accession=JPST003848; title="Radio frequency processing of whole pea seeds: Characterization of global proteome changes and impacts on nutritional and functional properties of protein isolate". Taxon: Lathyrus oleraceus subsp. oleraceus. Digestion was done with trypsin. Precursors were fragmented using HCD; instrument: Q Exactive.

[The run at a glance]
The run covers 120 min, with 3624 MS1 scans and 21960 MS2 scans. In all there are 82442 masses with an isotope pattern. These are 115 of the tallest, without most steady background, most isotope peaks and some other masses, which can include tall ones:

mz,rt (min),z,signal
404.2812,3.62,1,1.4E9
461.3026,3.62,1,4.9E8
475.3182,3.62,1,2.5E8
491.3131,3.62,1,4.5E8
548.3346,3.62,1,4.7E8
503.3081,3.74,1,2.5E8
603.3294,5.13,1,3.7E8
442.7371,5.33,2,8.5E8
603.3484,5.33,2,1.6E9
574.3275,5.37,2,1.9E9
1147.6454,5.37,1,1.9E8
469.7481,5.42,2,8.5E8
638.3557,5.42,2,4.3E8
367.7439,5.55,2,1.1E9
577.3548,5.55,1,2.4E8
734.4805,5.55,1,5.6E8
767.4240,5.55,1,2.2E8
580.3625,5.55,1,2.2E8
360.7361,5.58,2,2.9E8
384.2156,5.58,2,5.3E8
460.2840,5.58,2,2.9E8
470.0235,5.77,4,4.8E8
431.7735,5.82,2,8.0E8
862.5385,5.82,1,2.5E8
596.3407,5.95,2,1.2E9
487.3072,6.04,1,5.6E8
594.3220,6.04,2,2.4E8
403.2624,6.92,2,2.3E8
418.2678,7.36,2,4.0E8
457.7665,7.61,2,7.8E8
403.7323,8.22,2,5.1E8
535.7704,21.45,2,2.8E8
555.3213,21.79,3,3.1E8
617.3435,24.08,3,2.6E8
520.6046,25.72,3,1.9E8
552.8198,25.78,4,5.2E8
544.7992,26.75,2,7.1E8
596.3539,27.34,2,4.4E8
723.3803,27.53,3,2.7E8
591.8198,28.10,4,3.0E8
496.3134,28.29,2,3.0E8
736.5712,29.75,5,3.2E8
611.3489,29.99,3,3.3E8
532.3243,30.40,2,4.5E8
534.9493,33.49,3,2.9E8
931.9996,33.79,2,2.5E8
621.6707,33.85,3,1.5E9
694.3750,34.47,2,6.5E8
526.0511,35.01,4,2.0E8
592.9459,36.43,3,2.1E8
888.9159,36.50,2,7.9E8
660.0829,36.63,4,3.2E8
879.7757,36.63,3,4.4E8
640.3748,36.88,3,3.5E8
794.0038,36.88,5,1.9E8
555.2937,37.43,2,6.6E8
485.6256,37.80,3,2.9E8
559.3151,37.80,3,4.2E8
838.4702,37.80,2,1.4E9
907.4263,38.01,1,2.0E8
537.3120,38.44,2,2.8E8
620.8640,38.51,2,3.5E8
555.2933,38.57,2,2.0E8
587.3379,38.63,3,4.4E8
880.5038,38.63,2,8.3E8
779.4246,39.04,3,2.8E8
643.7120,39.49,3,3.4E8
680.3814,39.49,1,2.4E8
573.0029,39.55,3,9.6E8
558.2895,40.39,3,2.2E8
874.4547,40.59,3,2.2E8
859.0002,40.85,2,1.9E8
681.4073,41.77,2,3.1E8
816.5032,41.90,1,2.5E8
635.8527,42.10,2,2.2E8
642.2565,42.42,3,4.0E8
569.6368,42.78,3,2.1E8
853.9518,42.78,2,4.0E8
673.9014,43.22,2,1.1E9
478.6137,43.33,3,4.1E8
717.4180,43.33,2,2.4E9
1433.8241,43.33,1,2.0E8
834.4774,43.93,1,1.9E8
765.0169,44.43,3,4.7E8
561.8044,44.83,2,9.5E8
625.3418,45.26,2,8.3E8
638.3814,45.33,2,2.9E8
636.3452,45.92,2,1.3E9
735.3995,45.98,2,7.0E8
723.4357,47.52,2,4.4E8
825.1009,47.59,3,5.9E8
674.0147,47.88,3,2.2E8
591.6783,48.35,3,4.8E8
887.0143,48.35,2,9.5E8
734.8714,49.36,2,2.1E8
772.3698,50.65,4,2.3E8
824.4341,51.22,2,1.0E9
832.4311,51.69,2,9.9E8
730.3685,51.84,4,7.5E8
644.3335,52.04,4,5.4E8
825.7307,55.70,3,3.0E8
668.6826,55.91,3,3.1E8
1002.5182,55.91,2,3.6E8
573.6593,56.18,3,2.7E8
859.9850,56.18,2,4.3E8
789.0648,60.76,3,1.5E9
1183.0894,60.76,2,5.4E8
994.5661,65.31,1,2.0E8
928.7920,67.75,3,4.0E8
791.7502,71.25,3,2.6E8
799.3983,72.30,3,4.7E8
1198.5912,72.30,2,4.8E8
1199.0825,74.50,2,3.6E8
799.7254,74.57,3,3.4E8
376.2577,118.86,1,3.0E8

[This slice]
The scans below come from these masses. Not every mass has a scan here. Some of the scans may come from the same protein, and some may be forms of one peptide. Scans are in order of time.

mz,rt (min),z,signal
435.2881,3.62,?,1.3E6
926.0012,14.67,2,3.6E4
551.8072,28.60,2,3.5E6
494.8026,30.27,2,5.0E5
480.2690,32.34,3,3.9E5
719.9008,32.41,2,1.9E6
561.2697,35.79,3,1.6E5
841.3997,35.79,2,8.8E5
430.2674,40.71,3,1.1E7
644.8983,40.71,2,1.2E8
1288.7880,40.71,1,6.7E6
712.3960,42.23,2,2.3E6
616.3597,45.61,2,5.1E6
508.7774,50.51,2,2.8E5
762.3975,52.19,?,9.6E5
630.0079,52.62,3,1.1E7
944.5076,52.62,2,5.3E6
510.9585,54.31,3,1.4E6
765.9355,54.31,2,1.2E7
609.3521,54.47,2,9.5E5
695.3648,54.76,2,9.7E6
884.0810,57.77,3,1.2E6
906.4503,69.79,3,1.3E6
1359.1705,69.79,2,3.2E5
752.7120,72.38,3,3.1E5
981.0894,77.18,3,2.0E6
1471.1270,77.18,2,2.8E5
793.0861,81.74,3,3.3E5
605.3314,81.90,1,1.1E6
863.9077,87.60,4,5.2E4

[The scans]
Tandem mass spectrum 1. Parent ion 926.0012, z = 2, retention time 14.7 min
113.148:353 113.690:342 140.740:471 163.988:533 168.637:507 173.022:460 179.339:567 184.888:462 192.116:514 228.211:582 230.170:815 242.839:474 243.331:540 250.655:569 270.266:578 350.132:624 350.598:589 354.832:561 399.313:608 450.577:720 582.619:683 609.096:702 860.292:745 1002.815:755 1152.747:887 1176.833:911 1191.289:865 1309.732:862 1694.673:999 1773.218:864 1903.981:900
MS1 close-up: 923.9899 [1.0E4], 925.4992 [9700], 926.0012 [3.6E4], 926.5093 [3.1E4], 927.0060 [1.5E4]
Proposed peptides: none found

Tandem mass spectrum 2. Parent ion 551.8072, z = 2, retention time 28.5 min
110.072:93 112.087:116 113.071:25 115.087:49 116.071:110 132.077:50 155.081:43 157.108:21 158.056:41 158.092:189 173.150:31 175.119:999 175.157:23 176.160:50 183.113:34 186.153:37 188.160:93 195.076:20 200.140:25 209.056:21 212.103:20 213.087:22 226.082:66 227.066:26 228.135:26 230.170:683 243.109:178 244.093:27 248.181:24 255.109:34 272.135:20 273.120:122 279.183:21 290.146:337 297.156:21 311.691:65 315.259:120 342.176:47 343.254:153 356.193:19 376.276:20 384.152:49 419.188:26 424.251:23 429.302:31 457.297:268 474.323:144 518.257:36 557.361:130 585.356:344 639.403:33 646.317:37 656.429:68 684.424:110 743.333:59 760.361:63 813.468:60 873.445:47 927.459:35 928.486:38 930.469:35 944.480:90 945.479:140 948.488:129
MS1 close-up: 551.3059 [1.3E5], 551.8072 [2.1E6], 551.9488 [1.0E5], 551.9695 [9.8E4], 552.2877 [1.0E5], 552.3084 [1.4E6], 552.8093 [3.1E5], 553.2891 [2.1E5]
Proposed peptides:
* [TMT6plex]-LNQVEDR 0.99
Protein: Uncharacterized protein (KIW84_044937, A0A9D4XHP6)
Fragment annotation: 175.119 y1; 230.170 tag ion; 585.356 b3; 290.146 y2; 457.297 b2; 158.092 y1-17; 243.109 internal NQ; 343.254 b1; 557.361 a3; 273.120 y2-17; 315.259 a1; 112.087 immonium R-17; 684.424 b4; 656.429 a4; 760.361 y6; 813.468 b5; 743.333 y6-17; 342.176 internal NQV; 928.486 b6; 646.317 y5; 518.257 y4; 429.302 a2; 419.188 y3; 228.135 internal QV; 200.140 internal QV-28; 157.108 y1-18; 272.135 y2-18

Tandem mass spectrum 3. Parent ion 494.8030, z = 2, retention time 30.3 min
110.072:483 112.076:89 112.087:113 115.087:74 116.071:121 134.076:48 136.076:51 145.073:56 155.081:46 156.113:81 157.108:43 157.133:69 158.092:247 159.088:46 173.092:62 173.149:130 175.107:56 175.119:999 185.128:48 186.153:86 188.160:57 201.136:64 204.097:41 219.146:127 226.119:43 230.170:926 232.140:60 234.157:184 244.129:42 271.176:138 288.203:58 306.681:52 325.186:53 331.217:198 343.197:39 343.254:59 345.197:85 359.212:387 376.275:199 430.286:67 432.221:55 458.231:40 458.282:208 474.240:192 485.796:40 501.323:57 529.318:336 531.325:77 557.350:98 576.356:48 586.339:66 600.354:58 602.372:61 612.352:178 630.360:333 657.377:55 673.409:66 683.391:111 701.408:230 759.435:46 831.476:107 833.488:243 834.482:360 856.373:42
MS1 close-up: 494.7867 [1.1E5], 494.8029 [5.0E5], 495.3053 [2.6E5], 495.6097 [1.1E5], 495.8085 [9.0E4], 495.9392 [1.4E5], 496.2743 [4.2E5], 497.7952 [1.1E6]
Proposed peptides:
* [TMT6plex]-EVATAIR 0.85
Protein: Small ribosomal subunit protein uS5 (KIW84_061277, A0A9D4W535)
Fragment annotation: 175.119 y1; 230.170 tag ion; 359.212 b1; 529.318 b3; 630.360 b4; 158.092 y1-17; 701.408 b5; 458.282 b2; 331.217 a1; 612.352 b4-18; 271.176 y2-17; 112.087 immonium R-17; 683.391 b5-18; 531.325 y5; 157.133 internal AI-28; 430.286 a2; 673.409 a5; 173.092 internal AT; 602.372 a4; 288.203 y2; 501.323 a3; 185.128 internal AI; 155.081 internal AT-18; 226.119 internal ATA-18; 157.108 y1-18; 244.129 internal ATA; 485.796 precursor-18(2+); 343.197 internal VATA

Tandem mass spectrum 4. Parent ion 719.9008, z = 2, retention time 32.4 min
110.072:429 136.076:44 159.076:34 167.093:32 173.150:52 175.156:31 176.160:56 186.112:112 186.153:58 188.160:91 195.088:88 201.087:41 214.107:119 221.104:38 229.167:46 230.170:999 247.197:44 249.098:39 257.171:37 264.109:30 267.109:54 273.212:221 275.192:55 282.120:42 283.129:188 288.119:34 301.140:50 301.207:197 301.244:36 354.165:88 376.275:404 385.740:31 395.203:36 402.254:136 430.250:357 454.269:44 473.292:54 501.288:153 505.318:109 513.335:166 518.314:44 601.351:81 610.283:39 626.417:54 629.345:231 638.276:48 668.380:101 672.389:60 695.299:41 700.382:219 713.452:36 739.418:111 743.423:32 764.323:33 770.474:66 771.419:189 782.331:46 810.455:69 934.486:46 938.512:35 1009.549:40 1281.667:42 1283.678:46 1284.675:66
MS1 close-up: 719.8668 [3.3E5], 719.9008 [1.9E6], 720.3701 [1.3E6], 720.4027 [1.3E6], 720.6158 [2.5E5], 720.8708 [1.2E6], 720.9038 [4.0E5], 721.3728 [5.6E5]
Proposed peptides:
* [TMT6plex]-AEAQAAYEK[TMT6plex] 0.99
Protein: STI1 domain-containing protein (KIW84_042089, A0A9D4XES0)
Fragment annotation: 230.170 tag ion; 376.275 y1; 430.250 b2; 629.345 b4; 273.212 a1; 700.382 b5; 301.207 b1; 771.419 b6; 501.288 b3; 402.254 a2; 739.418 y4; 505.318 y2; 668.380 y3; 601.351 a4; 810.455 y5; 672.389 a5; 473.292 a3; 934.486 b7; 136.076 immonium Y; 201.087 internal EA; 1009.549 y7; 938.512 y6; 743.423 a6

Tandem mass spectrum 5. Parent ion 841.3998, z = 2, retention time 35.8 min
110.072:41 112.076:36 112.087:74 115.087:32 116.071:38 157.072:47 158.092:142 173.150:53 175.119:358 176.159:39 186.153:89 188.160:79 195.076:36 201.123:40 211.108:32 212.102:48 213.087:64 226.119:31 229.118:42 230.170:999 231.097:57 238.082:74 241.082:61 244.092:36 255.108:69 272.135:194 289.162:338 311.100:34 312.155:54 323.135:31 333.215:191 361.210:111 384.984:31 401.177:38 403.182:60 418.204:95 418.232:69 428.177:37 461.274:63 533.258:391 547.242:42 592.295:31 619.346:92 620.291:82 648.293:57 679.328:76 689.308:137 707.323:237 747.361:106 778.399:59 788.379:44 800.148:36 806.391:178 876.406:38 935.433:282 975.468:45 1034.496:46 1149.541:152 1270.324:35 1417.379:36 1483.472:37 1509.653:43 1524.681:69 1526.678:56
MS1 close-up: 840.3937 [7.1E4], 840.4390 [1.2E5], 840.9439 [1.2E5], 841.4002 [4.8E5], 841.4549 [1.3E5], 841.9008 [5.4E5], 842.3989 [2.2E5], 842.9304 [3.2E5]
Proposed peptides:
* [TMT6plex]-MGDSSVEVTEENR 0.99
Protein: STI1 domain-containing protein (KIW84_042089, A0A9D4XES0)
Fragment annotation: 230.170 tag ion; 533.258 b3; 175.119 y1; 289.162 y2; 935.433 b7; 707.323 b5; 272.135 y2-17; 333.215 a1; 806.391 b6; 1149.541 y10; 158.092 y1-17; 689.308 b5-18; 361.210 b1; 747.361 y6; 418.204 y3; 620.291 b4; 679.328 a5; 112.087 immonium R-17; 418.232 b2; 213.087 internal TE-18; 403.182 internal SSVE; 778.399 a6; 231.097 internal TE; 648.293 y5; 1034.496 b8; 975.468 y8; 788.379 b6-18; 229.118 internal VE; 547.242 y4; 201.123 internal VT; 401.177 y3-17; 876.406 y7; 244.092 internal EN; 211.108 internal VE-18; 592.295 a4

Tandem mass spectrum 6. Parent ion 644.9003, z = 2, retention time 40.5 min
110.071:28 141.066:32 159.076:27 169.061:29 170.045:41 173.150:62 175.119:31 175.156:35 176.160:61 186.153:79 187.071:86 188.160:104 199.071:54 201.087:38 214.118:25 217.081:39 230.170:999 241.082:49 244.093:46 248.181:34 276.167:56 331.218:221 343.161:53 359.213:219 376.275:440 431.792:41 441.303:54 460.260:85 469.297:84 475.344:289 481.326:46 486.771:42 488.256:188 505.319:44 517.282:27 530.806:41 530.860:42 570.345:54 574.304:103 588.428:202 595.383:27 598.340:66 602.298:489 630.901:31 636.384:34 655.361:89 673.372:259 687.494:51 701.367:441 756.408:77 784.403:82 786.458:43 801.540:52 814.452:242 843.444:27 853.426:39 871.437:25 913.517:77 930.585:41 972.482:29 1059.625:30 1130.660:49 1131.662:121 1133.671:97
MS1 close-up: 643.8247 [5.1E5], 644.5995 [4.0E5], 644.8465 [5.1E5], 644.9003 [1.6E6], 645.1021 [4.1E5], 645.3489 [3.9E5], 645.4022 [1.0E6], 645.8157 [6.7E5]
Proposed peptides:
* [TMT6plex]-EDQVLVK[TMT6plex] 0.95
Protein: Enoyl reductase (ER) domain-containing protein (KIW84_043701, A0A9D4XEI3)
Fragment annotation: 230.170 tag ion; 602.298 b3; 701.367 b4; 376.275 y1; 475.344 y2; 673.372 a4; 814.452 b5; 331.218 a1; 359.213 b1; 588.428 y3; 574.304 a3; 913.517 b6; 343.161 internal DQV; 687.494 y4; 244.093 internal DQ; 786.458 a5; 930.585 y6; 636.384 precursor-17(2+)

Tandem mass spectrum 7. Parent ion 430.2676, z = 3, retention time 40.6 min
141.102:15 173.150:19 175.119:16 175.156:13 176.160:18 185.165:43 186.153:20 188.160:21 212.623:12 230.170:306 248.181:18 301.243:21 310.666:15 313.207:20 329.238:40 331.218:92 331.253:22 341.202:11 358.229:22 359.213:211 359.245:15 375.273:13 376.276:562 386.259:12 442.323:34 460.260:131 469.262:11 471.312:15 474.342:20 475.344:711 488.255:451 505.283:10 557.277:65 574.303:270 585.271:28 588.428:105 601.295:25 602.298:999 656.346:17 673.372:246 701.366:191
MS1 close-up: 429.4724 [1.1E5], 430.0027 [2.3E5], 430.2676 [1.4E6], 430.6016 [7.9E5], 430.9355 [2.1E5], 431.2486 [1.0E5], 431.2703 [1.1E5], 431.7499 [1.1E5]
The same neutral mass as scan 6, at another charge and at about the same time. The peaks in common include that scan's b1, b3, b4, y1, y2 and y3.
Proposed peptides:
* [TMT6plex]-EDQVLVK[TMT6plex] 0.95
Protein: Enoyl reductase (ER) domain-containing protein (KIW84_043701, A0A9D4XEI3)
Fragment annotation: 602.298 b3; 475.344 y2; 376.276 y1; 230.170 tag ion; 574.303 a3; 673.372 a4; 359.213 b1; 701.366 b4; 588.428 y3; 331.218 a1; 585.271 b3-17; 359.245 y1-17

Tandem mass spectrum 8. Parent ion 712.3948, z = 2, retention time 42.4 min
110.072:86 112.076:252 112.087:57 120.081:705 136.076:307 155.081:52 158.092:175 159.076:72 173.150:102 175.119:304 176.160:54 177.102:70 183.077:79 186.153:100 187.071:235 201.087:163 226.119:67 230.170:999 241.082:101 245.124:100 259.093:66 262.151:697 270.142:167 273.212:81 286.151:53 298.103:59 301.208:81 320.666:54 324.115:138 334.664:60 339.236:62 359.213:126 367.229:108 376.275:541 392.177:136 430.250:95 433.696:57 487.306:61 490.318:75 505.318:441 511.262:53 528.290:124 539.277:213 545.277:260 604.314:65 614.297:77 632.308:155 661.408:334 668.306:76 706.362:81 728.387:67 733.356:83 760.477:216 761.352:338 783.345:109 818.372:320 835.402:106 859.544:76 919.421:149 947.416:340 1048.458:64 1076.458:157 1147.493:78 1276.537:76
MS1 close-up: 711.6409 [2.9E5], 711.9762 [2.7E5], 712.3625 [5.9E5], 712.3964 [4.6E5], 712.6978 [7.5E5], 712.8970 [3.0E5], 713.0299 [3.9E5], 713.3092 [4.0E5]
Proposed peptides:
* [TMT6plex]-AEFEEVNK[TMT6plex] 0.85
Protein: Uncharacterized protein (KIW84_021645, A0A9D4Y8S3)
Fragment annotation: 230.170 tag ion; 120.081 immonium F; 376.275 y1; 835.402 b5; 430.250 b2; 706.362 b4; 301.208 b1; 273.212 a1; 490.318 y2

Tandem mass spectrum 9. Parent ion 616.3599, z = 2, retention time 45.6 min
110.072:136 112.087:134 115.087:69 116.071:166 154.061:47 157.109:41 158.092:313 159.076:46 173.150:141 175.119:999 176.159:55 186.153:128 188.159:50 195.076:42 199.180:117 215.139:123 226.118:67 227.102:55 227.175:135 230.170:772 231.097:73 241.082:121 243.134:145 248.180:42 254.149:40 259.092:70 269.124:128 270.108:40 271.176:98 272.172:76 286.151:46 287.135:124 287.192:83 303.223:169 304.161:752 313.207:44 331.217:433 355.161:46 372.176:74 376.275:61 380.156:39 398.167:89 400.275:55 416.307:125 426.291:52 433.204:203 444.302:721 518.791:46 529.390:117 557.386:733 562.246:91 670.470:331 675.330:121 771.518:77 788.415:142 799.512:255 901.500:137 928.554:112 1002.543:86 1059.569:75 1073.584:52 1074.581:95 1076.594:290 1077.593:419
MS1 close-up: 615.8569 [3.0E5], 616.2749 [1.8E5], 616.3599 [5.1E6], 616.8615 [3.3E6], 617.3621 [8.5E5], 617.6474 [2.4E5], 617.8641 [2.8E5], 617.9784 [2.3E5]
Proposed peptides:
* [TMT6plex]-TLILEEER 0.99
Protein: Small ribosomal subunit protein uS5 (KIW84_061277, A0A9D4W535)
Fragment annotation: 175.119 y1; 230.170 tag ion; 304.161 y2; 557.386 b3; 444.302 b2; 331.217 b1; 670.470 b4; 158.092 y1-17; 799.512 b5; 433.204 y3; 303.223 a1; 243.134 internal LE; 788.415 y6; 901.500 y7; 227.175 internal LI; 112.087 immonium R-17; 416.307 a2; 287.135 y2-17; 215.139 internal LE-28; 241.082 internal EE-18; 675.330 y5; 199.180 internal LI-28; 529.390 a3; 928.554 b6; 562.246 y4; 771.518 a5; 372.176 internal LEE; 231.097 internal EE-28; 259.092 internal EE; 426.291 b2-18; 286.151 y2-18; 157.109 y1-18

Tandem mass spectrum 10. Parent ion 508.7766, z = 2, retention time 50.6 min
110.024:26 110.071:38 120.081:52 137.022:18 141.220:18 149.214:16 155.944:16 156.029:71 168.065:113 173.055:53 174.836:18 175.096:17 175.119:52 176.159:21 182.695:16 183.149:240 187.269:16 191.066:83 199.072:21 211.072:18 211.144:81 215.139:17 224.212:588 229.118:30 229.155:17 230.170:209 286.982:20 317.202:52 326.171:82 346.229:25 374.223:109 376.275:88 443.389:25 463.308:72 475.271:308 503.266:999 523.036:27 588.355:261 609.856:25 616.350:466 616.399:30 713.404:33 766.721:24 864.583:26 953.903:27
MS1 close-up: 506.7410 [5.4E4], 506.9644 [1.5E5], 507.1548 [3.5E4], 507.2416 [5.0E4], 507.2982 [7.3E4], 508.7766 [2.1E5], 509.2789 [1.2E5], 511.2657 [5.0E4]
Proposed peptides:
* [TMT6plex]-SGELPLDG 0.98
Protein: Peptidyl-prolyl cis-trans isomerase (KIW84_064279, A0A9D4WB51)
Fragment annotation: 503.266 b3; 616.350 b4; 475.271 a3; 588.355 a4; 183.149 internal LP-28; 230.170 tag ion; 374.223 b2; 191.066 y2; 326.171 internal PLD; 211.144 internal LP; 173.055 y2-18; 317.202 b1; 713.404 b5; 229.118 internal LD; 346.229 a2

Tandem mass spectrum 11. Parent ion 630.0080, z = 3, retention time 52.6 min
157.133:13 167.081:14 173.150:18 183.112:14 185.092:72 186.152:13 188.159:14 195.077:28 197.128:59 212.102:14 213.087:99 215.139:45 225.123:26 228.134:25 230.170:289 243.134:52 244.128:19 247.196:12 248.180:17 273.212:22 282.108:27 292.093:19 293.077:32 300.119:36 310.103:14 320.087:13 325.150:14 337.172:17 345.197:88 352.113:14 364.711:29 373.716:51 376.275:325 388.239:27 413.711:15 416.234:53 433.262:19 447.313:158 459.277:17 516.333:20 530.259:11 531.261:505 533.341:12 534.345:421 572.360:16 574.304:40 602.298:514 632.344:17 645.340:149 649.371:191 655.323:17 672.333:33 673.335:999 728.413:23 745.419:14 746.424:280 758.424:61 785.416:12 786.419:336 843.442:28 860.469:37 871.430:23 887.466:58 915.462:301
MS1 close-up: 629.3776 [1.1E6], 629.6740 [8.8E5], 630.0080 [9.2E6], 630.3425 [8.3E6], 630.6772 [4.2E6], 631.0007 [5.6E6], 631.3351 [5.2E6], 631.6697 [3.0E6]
Proposed peptides:
* [TMT6plex]-DADAALEINPDSAK[TMT6plex] 0.99
Protein: STI1 domain-containing protein (KIW84_042089, A0A9D4XES0)
Fragment annotation: 673.335 b5; 602.298 b4; 531.261 b3; 534.345 y3; 786.419 b6; 376.275 y1; 915.462 b7; 230.170 tag ion; 746.424 y5; 649.371 y4; 447.313 y2; 645.340 a5; 213.087 internal PD; 345.197 b1; 185.092 internal PD-28; 758.424 a6; 887.466 a7; 416.234 b2; 243.134 internal LE; 373.716 y5(2+); 215.139 internal LE-28; 574.304 a4; 860.469 y6; 300.119 internal PDS; 364.711 y5-18(2+); 843.442 y6-17; 388.239 a2; 282.108 internal PDS-18; 225.123 internal LE-18; 228.134 internal IN; 728.413 y5-18; 516.333 y3-18; 632.344 y4-17; 655.323 b5-18; 212.102 internal NP

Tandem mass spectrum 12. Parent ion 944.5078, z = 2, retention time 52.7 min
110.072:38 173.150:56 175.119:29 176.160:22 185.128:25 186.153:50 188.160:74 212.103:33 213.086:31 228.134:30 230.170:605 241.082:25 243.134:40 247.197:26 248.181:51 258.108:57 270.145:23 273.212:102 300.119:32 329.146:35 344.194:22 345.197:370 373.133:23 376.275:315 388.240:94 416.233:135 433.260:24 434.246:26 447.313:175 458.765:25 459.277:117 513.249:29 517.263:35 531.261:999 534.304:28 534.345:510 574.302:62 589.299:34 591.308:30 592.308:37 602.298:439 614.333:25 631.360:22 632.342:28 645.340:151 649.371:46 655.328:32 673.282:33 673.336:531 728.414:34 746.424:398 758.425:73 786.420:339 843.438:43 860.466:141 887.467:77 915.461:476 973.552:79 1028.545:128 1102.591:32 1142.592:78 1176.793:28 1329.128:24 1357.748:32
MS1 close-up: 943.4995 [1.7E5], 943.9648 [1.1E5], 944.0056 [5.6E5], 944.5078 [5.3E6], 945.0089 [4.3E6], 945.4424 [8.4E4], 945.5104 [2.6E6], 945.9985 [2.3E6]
Same neutral mass as scan 11, in a different charge state and at about the same time. Shared peaks include that scan's b6, b7, y1, y2, y3, y4, y5 and y6.
Proposed peptides:
* [TMT6plex]-DADAALEINPDSAK[TMT6plex] 0.99
Protein: STI1 domain-containing protein (KIW84_042089, A0A9D4XES0)
Fragment annotation: 531.261 b3; 230.170 tag ion; 673.336 b5; 534.345 y3; 915.461 b7; 602.298 b4; 746.424 y5; 345.197 b1; 786.420 b6; 376.275 y1; 447.313 y2; 645.340 a5; 860.466 y6; 416.233 b2; 1028.545 b8; 388.240 a2; 973.552 y7; 1142.592 b9; 887.467 a7; 758.425 a6; 574.302 a4; 258.108 internal ADA; 649.371 y4; 843.438 y6-17; 243.134 internal LE; 329.146 internal ADAA; 728.414 y5-18; 212.103 internal NP; 1102.591 y8; 655.328 b5-18; 1357.748 y11; 300.119 internal PDS; 213.086 internal PD; 228.134 internal IN; 513.249 b3-18; 632.342 y4-17; 185.128 internal AL; 631.360 y4-18

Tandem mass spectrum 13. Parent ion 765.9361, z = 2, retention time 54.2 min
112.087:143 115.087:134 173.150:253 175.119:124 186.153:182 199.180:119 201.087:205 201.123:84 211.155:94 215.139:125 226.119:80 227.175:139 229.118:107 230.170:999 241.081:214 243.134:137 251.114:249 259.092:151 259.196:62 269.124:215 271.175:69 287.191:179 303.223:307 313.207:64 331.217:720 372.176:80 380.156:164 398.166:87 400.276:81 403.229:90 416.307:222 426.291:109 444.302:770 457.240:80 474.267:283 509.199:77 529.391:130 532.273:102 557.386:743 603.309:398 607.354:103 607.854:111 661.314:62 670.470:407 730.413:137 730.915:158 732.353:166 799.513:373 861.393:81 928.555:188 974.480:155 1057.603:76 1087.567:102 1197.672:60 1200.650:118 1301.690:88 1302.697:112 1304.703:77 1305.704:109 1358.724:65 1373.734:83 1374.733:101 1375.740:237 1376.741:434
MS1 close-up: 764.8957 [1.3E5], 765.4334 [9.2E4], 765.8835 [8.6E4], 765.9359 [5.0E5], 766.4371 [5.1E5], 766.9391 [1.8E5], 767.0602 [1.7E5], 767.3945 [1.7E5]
Against scan 9, the neutral mass is about 299.15 Da heavier. The peaks in common include scan 9's b1, b2, b3, b4, b5 and b6. Shifted by that mass: scan 9's y1 to 474.267 (y4 here), y2 to 603.309 (y5 here), y3 to 732.353 (y6 here), y4 to 861.393 (y7 here), y5 to 974.480 (y8 here).
Proposed peptides:
* [TMT6plex]-TLILEEERVEA 0.99
Protein: Small ribosomal subunit protein uS5 (KIW84_061277, A0A9D4W535)
Fragment annotation: 230.170 tag ion; 444.302 b2; 557.386 b3; 331.217 b1; 670.470 b4; 603.309 y5; 799.513 b5; 303.223 a1; 474.267 y4; 416.307 a2; 241.081 internal EE-18; 201.087 y2-18; 928.555 b6; 732.353 y6; 974.480 y8; 259.092 internal EE; 112.087 immonium R-17; 227.175 internal LI; 243.134 internal LE; 529.391 a3; 215.139 internal LE-28; 199.180 internal LI-28; 1200.650 y10; 607.854 b8(2+) isotope; 426.291 b2-18; 229.118 internal VE; 607.354 b8(2+); 1087.567 y9; 201.123 internal VE-28; 861.393 y7; 372.176 internal LEE; 457.240 y4-17; 1057.603 b7

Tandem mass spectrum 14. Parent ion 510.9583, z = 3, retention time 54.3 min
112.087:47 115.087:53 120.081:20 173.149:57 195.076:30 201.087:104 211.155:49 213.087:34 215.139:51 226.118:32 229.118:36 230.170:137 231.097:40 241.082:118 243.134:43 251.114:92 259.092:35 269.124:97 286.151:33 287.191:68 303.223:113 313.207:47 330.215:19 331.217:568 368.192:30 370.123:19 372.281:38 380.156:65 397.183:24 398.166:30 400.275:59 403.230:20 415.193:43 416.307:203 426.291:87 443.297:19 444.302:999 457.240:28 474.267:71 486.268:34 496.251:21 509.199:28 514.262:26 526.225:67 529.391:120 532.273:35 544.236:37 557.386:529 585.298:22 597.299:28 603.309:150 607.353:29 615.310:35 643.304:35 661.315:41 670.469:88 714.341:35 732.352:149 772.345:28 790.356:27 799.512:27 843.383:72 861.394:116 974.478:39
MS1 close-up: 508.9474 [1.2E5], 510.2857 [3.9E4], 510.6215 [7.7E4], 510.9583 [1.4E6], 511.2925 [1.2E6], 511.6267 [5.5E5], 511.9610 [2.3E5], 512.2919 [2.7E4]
Same neutral mass as scan 13, at another charge and at about the same time. The peaks in common include scan 13's b4, b5, b8(2+), y4, y5, y6, y7 and y8.
Proposed peptides:
* [TMT6plex]-TLILEEERVEA 0.99
Protein: Small ribosomal subunit protein uS5 (KIW84_061277, A0A9D4W535)
Fragment annotation: 444.302 b2; 331.217 b1; 557.386 b3; 416.307 a2; 603.309 y5; 732.352 y6; 230.170 tag ion; 529.391 a3; 241.082 internal EE-18; 861.394 y7; 303.223 a1; 201.087 y2-18; 670.469 b4; 426.291 b2-18; 843.383 y7-18; 474.267 y4; 215.139 internal LE-28; 112.087 immonium R-17; 243.134 internal LE; 415.193 internal EER; 231.097 internal EE-28; 974.478 y8; 544.236 internal EEER; 229.118 internal VE; 259.092 internal EE; 714.341 y6-18; 286.151 internal ER; 607.353 b8(2+); 457.240 y4-17; 799.512 b5; 514.262 internal EERV; 397.183 internal EER-18; 585.298 y5-18

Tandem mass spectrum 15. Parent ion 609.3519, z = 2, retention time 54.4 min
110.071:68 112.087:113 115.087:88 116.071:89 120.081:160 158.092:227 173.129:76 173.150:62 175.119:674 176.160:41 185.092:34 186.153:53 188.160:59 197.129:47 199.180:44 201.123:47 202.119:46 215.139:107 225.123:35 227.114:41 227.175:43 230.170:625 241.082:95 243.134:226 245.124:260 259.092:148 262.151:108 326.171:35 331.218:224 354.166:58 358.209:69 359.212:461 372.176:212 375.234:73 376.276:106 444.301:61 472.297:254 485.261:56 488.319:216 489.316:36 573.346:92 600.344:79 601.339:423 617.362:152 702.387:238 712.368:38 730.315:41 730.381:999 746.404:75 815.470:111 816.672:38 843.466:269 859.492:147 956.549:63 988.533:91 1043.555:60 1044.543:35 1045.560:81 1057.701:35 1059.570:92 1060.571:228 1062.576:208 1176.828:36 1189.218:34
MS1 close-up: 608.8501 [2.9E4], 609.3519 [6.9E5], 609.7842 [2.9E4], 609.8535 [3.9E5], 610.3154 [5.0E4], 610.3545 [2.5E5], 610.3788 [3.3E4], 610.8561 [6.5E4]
Proposed peptides:
* [TMT6plex]-ELEEILSR 0.99
Protein: DEK-C domain-containing protein (KIW84_053876, A0A9D4WU77)
Fragment annotation: 730.381 b4; 175.119 y1; 230.170 tag ion; 359.212 b1; 601.339 b3; 843.466 b5; 245.124 y2-17; 472.297 b2; 702.387 a4; 158.092 y1-17; 243.134 internal LE; 331.218 a1; 488.319 y4; 372.176 internal LEE; 617.362 y5; 259.092 internal EE; 859.492 y7; 112.087 immonium R-17; 815.470 a5; 262.151 y2; 215.139 internal LE-28; 241.082 internal EE-18; 573.346 a3; 600.344 precursor-18(2+); 173.129 internal LS-28; 746.404 y6; 375.234 y3; 358.209 y3-17; 956.549 b6; 444.301 a2; 354.166 internal LEE-18; 485.261 internal LEEI; 201.123 internal LS; 199.180 internal IL-28; 227.175 internal IL; 712.368 b4-18; 225.123 internal LE-18

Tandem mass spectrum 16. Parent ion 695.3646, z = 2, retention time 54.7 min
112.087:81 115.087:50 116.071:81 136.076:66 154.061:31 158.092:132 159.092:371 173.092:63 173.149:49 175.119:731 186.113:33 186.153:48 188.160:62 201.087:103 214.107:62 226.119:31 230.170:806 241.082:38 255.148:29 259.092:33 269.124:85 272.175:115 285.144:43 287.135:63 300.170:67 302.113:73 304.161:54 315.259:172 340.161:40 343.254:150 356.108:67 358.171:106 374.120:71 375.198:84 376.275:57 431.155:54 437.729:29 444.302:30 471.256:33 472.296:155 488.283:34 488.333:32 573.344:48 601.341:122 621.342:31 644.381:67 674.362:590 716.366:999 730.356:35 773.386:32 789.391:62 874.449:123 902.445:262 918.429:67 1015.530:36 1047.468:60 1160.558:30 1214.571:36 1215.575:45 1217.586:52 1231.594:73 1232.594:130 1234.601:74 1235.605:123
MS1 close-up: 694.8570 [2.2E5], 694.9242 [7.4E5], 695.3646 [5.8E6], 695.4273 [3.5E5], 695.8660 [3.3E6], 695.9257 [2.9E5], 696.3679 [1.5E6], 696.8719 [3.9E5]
Proposed peptides:
* [TMT6plex]-LEEDWIAER 0.99
Protein: Uncharacterized protein (KIW84_044937, A0A9D4XHP6)
Fragment annotation: 716.366 b4; 230.170 tag ion; 175.119 y1; 674.362 y5; 159.092 immonium W; 902.445 b5; 315.259 a1; 472.296 b2; 343.254 b1; 158.092 y1-17; 874.449 a5; 601.341 b3; 272.175 internal WI-28; 358.171 y3-17; 201.087 internal AE; 375.198 y3; 112.087 immonium R-17; 302.113 internal DW; 374.120 internal EED; 300.170 internal WI; 918.429 y7; 356.108 internal EED-18; 173.092 internal AE-28; 287.135 y2-17; 789.391 y6; 1047.468 y8; 431.155 internal EDW; 304.161 y2; 573.344 a3; 241.082 internal EE-18; 1015.530 b6; 488.283 y4; 471.256 y4-17; 259.092 internal EE; 444.302 a2

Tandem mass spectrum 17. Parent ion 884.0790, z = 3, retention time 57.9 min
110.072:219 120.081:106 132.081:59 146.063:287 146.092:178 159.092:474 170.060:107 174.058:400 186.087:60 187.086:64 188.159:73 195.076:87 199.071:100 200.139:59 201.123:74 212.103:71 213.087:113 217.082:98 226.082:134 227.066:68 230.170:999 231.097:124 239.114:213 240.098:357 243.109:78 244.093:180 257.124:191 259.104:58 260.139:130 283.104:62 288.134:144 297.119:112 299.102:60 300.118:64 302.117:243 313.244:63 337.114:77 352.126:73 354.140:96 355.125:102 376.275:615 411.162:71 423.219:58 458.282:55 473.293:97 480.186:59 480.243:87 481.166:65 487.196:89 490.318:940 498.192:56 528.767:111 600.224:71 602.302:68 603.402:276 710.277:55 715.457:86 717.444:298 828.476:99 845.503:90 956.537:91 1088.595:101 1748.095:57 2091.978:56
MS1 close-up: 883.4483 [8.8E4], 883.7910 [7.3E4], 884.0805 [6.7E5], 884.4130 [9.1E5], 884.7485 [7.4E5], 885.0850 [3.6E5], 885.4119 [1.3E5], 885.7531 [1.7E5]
Proposed peptides:
* [Acetyl]-MQQGGGSETEVTWEDQQNINK[TMT6plex] 0.90
Protein: Prefoldin subunit 4 (KIW84_063926, A0A9D4WCY2)
Fragment annotation: 230.170 tag ion; 490.318 y2; 376.275 y1; 159.092 immonium W; 174.058 b1; 717.444 y4; 146.063 a1; 603.402 y3; 302.117 b2; 257.124 internal QQ; 244.093 internal DQ; 288.134 internal TW; 260.139 internal TW-28; 231.097 internal ET; 213.087 internal ET-18; 1088.595 y7; 199.071 internal SE-18; 828.476 y5-17; 217.082 internal SE; 473.293 y2-17; 956.537 y6-17; 845.503 y5; 487.196 b4; 243.109 internal QN; 201.123 internal VT; 186.087 internal QG; 259.104 internal GGGS

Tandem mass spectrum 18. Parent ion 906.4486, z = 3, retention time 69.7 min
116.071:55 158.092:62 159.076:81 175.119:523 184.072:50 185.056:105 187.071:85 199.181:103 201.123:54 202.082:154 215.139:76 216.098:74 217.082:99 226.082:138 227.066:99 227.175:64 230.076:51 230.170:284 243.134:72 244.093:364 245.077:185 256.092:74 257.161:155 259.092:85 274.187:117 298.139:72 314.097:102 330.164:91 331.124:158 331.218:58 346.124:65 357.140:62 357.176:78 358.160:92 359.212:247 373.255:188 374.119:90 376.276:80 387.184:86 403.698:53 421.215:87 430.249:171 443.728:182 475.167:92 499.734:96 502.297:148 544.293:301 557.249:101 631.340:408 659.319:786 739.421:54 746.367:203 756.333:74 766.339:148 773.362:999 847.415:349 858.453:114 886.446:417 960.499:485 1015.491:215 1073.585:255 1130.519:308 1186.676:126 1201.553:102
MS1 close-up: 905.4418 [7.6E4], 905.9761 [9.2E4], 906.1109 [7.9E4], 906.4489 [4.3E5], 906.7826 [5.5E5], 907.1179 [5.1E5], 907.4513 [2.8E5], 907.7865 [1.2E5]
Proposed peptides:
* [TMT6plex]-EANDNLEDASNELILTDEEVVR 0.99
Protein: Prefoldin subunit 4 (KIW84_063926, A0A9D4WCY2)
Fragment annotation: 773.362 b5; 659.319 b4; 175.119 y1; 960.499 y8; 886.446 b6; 631.340 y5; 244.093 internal NE; 847.415 y7; 1130.519 b8; 544.293 b3; 230.170 tag ion; 1073.585 y9; 359.212 b1; 1015.491 b7; 746.367 y6; 373.255 y3; 245.077 internal ED; 430.249 b2; 331.124 internal SNE; 257.161 y2-17; 202.082 internal SN; 502.297 y4; 226.082 internal NE-18; 1186.676 y10; 274.187 y2; 858.453 a6; 199.181 internal LI-28; 1201.553 b9; 227.066 internal ED-18; 217.082 internal TD; 475.167 internal TDEE; 358.160 internal LED; 330.164 internal LTD; 374.119 internal DEE; 259.092 internal EE; 187.071 internal DA; 159.076 internal AS; 357.176 internal NLE; 215.139 internal LT; 216.098 internal NE-28; 756.333 b5-17; 243.134 internal LE; 346.124 internal TDE; 227.175 internal LI; 158.092 y1-17; 331.218 a1; 230.076 internal ND; 184.072 internal SN-18

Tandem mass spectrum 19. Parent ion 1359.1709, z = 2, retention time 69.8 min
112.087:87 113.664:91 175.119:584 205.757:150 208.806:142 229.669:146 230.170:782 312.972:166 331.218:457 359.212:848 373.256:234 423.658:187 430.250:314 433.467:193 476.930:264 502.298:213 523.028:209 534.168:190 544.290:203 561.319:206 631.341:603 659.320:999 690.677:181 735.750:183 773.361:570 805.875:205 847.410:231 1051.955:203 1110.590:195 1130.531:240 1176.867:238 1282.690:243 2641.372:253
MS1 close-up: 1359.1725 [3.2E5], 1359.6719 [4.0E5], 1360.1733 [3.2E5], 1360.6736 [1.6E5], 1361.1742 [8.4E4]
The same neutral mass as scan 18, at another charge and at about the same time. The peaks in common include that scan's b3, b4, b5, y1, y3, y4, y5 and y7.
Proposed peptides:
* [TMT6plex]-EANDNLEDASNELILTDEEVVR 0.99
Protein: Prefoldin subunit 4 (KIW84_063926, A0A9D4WCY2)
Fragment annotation: 659.320 b4; 359.212 b1; 230.170 tag ion; 631.341 y5; 175.119 y1; 773.361 b5; 331.218 a1; 430.250 b2; 373.256 y3; 847.410 y7; 502.298 y4; 544.290 b3; 112.087 immonium R-17

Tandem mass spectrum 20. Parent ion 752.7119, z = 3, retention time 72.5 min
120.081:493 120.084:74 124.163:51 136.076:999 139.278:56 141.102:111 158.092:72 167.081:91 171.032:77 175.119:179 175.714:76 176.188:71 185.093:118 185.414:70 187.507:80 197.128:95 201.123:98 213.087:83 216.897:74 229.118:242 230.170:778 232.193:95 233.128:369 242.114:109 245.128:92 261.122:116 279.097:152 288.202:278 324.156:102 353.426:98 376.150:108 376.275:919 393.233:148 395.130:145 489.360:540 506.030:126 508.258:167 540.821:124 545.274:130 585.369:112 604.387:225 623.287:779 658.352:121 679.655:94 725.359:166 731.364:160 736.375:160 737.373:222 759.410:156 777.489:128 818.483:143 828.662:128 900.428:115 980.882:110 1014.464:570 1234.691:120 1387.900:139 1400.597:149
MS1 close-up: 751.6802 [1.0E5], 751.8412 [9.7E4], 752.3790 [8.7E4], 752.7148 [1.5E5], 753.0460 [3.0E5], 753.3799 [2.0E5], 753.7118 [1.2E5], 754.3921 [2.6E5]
Proposed peptides:
* [TMT6plex]-YDDLYDPYYDVDIK[TMT6plex] as its M+1 isotope 0.99
Protein: Cytochrome b-c1 complex subunit 7 (KIW84_060807, A0A9D4W0N2)
Fragment annotation: 136.076 immonium Y; 376.275 y1; 623.287 b3; 230.170 tag ion; 1014.464 b6; 489.360 y2; 233.128 internal PY-28; 229.118 internal DL; 604.387 y3; 737.373 b4 isotope; 508.258 b2; 736.375 b4; 279.097 internal YD; 393.233 b1; 818.483 y5; 185.093 internal DP-28; 261.122 internal PY; 376.150 internal YDP; 201.123 internal DL-28; 213.087 internal DP

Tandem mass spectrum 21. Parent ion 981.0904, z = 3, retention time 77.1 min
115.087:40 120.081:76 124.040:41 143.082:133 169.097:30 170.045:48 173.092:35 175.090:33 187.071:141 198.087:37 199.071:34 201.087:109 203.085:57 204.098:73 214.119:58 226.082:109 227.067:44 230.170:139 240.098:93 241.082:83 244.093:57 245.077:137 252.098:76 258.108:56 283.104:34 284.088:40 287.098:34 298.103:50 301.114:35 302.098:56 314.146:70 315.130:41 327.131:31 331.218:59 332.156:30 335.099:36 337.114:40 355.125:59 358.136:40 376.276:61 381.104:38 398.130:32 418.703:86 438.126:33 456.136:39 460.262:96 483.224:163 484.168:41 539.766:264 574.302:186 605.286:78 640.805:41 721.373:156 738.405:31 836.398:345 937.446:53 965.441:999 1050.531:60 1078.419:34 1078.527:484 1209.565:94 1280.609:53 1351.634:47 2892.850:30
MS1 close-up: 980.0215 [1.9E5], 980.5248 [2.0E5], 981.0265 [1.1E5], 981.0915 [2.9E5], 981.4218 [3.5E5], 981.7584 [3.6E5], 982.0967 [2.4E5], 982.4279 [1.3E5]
Proposed peptides:
* [TMT6plex]-TENFDELMAAAAAEDGENGDAEEQNA 0.90
Protein: DNA/RNA-binding protein Alba-like domain-containing protein (KIW84_058295, A0A9D5AJB3)
Fragment annotation: 965.441 b6; 1078.527 b7; 836.398 b5; 574.302 b3; 721.373 b4; 187.071 y2-17; 230.170 tag ion; 245.077 internal DE; 143.082 internal AA; 226.082 internal EN-18; 201.087 internal AE; 460.262 b2; 1209.565 b8; 240.098 internal EQ-18; 120.081 immonium F; 204.098 y2; 314.146 y3-18; 1050.531 a7; 331.218 b1; 214.119 internal AAA; 244.093 internal EN; 203.085 internal MA; 258.108 internal EQ; 302.098 internal EDG; 937.446 a6; 1280.609 b9; 1351.634 b10; 227.067 internal DE-18; 315.130 y3-17; 284.088 internal EDG-18; 115.087 internal AA-28; 358.136 internal GENG; 173.092 internal AE-28; 301.114 internal GEN; 287.098 internal NGD; 283.104 internal GEN-18; 175.090 internal MA-28; 332.156 y3

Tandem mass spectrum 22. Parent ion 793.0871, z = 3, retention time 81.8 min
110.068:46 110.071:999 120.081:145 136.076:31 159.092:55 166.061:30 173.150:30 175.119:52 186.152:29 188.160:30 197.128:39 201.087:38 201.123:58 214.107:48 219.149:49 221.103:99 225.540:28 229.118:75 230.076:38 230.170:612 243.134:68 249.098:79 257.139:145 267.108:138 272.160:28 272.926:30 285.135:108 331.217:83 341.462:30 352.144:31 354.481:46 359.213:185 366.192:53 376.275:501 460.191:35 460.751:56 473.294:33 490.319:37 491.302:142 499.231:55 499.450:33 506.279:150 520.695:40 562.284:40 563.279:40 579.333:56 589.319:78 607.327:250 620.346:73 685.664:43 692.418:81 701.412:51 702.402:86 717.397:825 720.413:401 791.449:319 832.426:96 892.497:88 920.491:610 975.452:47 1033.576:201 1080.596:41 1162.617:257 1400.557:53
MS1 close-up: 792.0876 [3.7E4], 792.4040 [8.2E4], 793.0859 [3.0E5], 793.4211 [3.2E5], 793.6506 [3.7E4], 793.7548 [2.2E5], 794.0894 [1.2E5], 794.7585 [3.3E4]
Proposed peptides:
* [TMT6plex]-EFTLAEIEHFVDPEDK[TMT6plex] 0.99
Protein: glycine--tRNA ligase (KIW84_036266, A0A9D4Y4F8)
Fragment annotation: 110.071 immonium H; 717.397 y4; 230.170 tag ion; 920.491 b6; 376.275 y1; 720.413 b4; 791.449 b5; 1162.617 b8; 607.327 b3; 1033.576 b7; 359.213 b1; 506.279 b2; 120.081 immonium F; 257.139 internal HF-28; 491.302 y2; 267.108 internal EH; 285.135 internal HF; 832.426 y5; 892.497 a6; 702.402 b4-18; 331.217 a1; 692.418 a4; 249.098 internal EH-18; 589.319 b3-18; 620.346 y3; 243.134 internal EI; 579.333 a3; 499.231 internal HFVD; 201.087 internal AE; 473.294 y2-18

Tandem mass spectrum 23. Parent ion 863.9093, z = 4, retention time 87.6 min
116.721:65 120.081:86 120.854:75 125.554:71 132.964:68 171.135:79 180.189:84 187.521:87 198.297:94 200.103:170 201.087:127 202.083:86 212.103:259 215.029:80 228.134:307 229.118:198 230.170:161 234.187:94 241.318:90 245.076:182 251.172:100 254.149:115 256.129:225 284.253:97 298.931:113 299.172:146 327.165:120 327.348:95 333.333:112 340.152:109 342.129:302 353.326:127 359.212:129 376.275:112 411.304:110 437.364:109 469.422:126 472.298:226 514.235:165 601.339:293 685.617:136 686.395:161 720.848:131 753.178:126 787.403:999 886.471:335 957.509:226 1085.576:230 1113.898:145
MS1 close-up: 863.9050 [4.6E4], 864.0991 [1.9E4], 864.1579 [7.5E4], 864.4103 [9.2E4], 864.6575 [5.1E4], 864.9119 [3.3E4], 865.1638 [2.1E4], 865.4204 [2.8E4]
Proposed peptides:
* [TMT6plex]-EIEEGVAQVVQMLDEAENSSSTYEASHRD 0.90
Protein: BAG domain-containing protein (KIW84_074804, A0A9D5A0D4)
Fragment annotation: 787.403 b5; 886.471 b6; 228.134 internal GVA; 601.339 b3; 1085.576 b8; 472.298 b2; 957.509 b7; 514.235 y4; 230.170 tag ion; 299.172 internal VAQ; 359.212 b1

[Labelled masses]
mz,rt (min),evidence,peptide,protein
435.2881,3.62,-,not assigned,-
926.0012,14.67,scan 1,not assigned,-
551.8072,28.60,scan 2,[TMT6plex]-LNQVEDR,Uncharacterized protein (A0A9D4XHP6)
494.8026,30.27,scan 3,[TMT6plex]-EVATAIR,Small ribosomal subunit protein uS5 (A0A9D4W535)
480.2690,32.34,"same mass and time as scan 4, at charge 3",[TMT6plex]-AEAQAAYEK[TMT6plex],STI1 domain-containing protein (A0A9D4XES0)
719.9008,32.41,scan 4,[TMT6plex]-AEAQAAYEK[TMT6plex],STI1 domain-containing protein (A0A9D4XES0)
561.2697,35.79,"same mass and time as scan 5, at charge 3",[TMT6plex]-MGDSSVEVTEENR,STI1 domain-containing protein (A0A9D4XES0)
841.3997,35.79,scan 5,[TMT6plex]-MGDSSVEVTEENR,STI1 domain-containing protein (A0A9D4XES0)
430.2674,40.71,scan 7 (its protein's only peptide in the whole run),[TMT6plex]-EDQVLVK[TMT6plex],Enoyl reductase (ER) domain-containing protein (A0A9D4XEI3) (rests on one peptide)
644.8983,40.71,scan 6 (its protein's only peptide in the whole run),[TMT6plex]-EDQVLVK[TMT6plex],Enoyl reductase (ER) domain-containing protein (A0A9D4XEI3) (rests on one peptide)
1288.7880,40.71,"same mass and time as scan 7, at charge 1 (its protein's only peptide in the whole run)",[TMT6plex]-EDQVLVK[TMT6plex],Enoyl reductase (ER) domain-containing protein (A0A9D4XEI3) (rests on one peptide)
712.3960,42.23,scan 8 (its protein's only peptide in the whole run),[TMT6plex]-AEFEEVNK[TMT6plex],Uncharacterized protein (A0A9D4Y8S3) (rests on one peptide)
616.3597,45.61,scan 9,[TMT6plex]-TLILEEER,Small ribosomal subunit protein uS5 (A0A9D4W535)
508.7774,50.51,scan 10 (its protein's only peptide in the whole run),[TMT6plex]-SGELPLDG,Peptidyl-prolyl cis-trans isomerase (A0A9D4WB51) (rests on one peptide)
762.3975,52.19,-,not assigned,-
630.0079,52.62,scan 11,[TMT6plex]-DADAALEINPDSAK[TMT6plex],STI1 domain-containing protein (A0A9D4XES0)
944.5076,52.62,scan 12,[TMT6plex]-DADAALEINPDSAK[TMT6plex],STI1 domain-containing protein (A0A9D4XES0)
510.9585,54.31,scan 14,[TMT6plex]-TLILEEERVEA,Small ribosomal subunit protein uS5 (A0A9D4W535)
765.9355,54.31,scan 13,[TMT6plex]-TLILEEERVEA,Small ribosomal subunit protein uS5 (A0A9D4W535)
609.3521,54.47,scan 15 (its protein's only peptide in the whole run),[TMT6plex]-ELEEILSR,DEK-C domain-containing protein (A0A9D4WU77) (rests on one peptide)
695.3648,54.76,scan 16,[TMT6plex]-LEEDWIAER,Uncharacterized protein (A0A9D4XHP6)
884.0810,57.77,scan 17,[Acetyl]-MQQGGGSETEVTWEDQQNINK[TMT6plex],Prefoldin subunit 4 (A0A9D4WCY2)
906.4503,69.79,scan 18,[TMT6plex]-EANDNLEDASNELILTDEEVVR,Prefoldin subunit 4 (A0A9D4WCY2)
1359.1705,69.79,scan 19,[TMT6plex]-EANDNLEDASNELILTDEEVVR,Prefoldin subunit 4 (A0A9D4WCY2)
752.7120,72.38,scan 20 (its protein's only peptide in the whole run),[TMT6plex]-YDDLYDPYYDVDIK[TMT6plex] as its M+1 isotope,Cytochrome b-c1 complex subunit 7 (A0A9D4W0N2) (rests on one peptide)
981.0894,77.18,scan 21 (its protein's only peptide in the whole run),[TMT6plex]-TENFDELMAAAAAEDGENGDAEEQNA,DNA/RNA-binding protein Alba-like domain-containing protein (A0A9D5AJB3) (rests on one peptide)
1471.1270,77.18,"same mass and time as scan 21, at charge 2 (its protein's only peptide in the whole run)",[TMT6plex]-TENFDELMAAAAAEDGENGDAEEQNA,DNA/RNA-binding protein Alba-like domain-containing protein (A0A9D5AJB3) (rests on one peptide)
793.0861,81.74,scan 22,[TMT6plex]-EFTLAEIEHFVDPEDK[TMT6plex],glycine--tRNA ligase (A0A9D4Y4F8)
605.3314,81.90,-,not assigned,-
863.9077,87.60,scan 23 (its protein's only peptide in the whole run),[TMT6plex]-EIEEGVAQVVQMLDEAENSSSTYEASHRD,BAG domain-containing protein (A0A9D5A0D4) (rests on one peptide)

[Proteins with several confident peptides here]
- Scans 2 and 16: 2 peptides of Uncharacterized protein (KIW84_044937, A0A9D4XHP6). These scans cover residues 117-123 and 127-135 of its 171 residues.
- Scans 3, 9, 13 and 14: 3 peptides of Small ribosomal subunit protein uS5 (KIW84_061277, A0A9D4W535). These scans cover residues 133-139 and 267-277 of its 277 residues.
- Scans 4, 5, 11 and 12: 3 peptides of STI1 domain-containing protein (KIW84_042089, A0A9D4XES0). These scans cover residues 99-111, 170-183 and 259-267 of its 441 residues.
- Scans 17, 18 and 19: 2 peptides of Prefoldin subunit 4 (KIW84_063926, A0A9D4WCY2). These scans cover residues 1-21 and 41-62 of its 126 residues.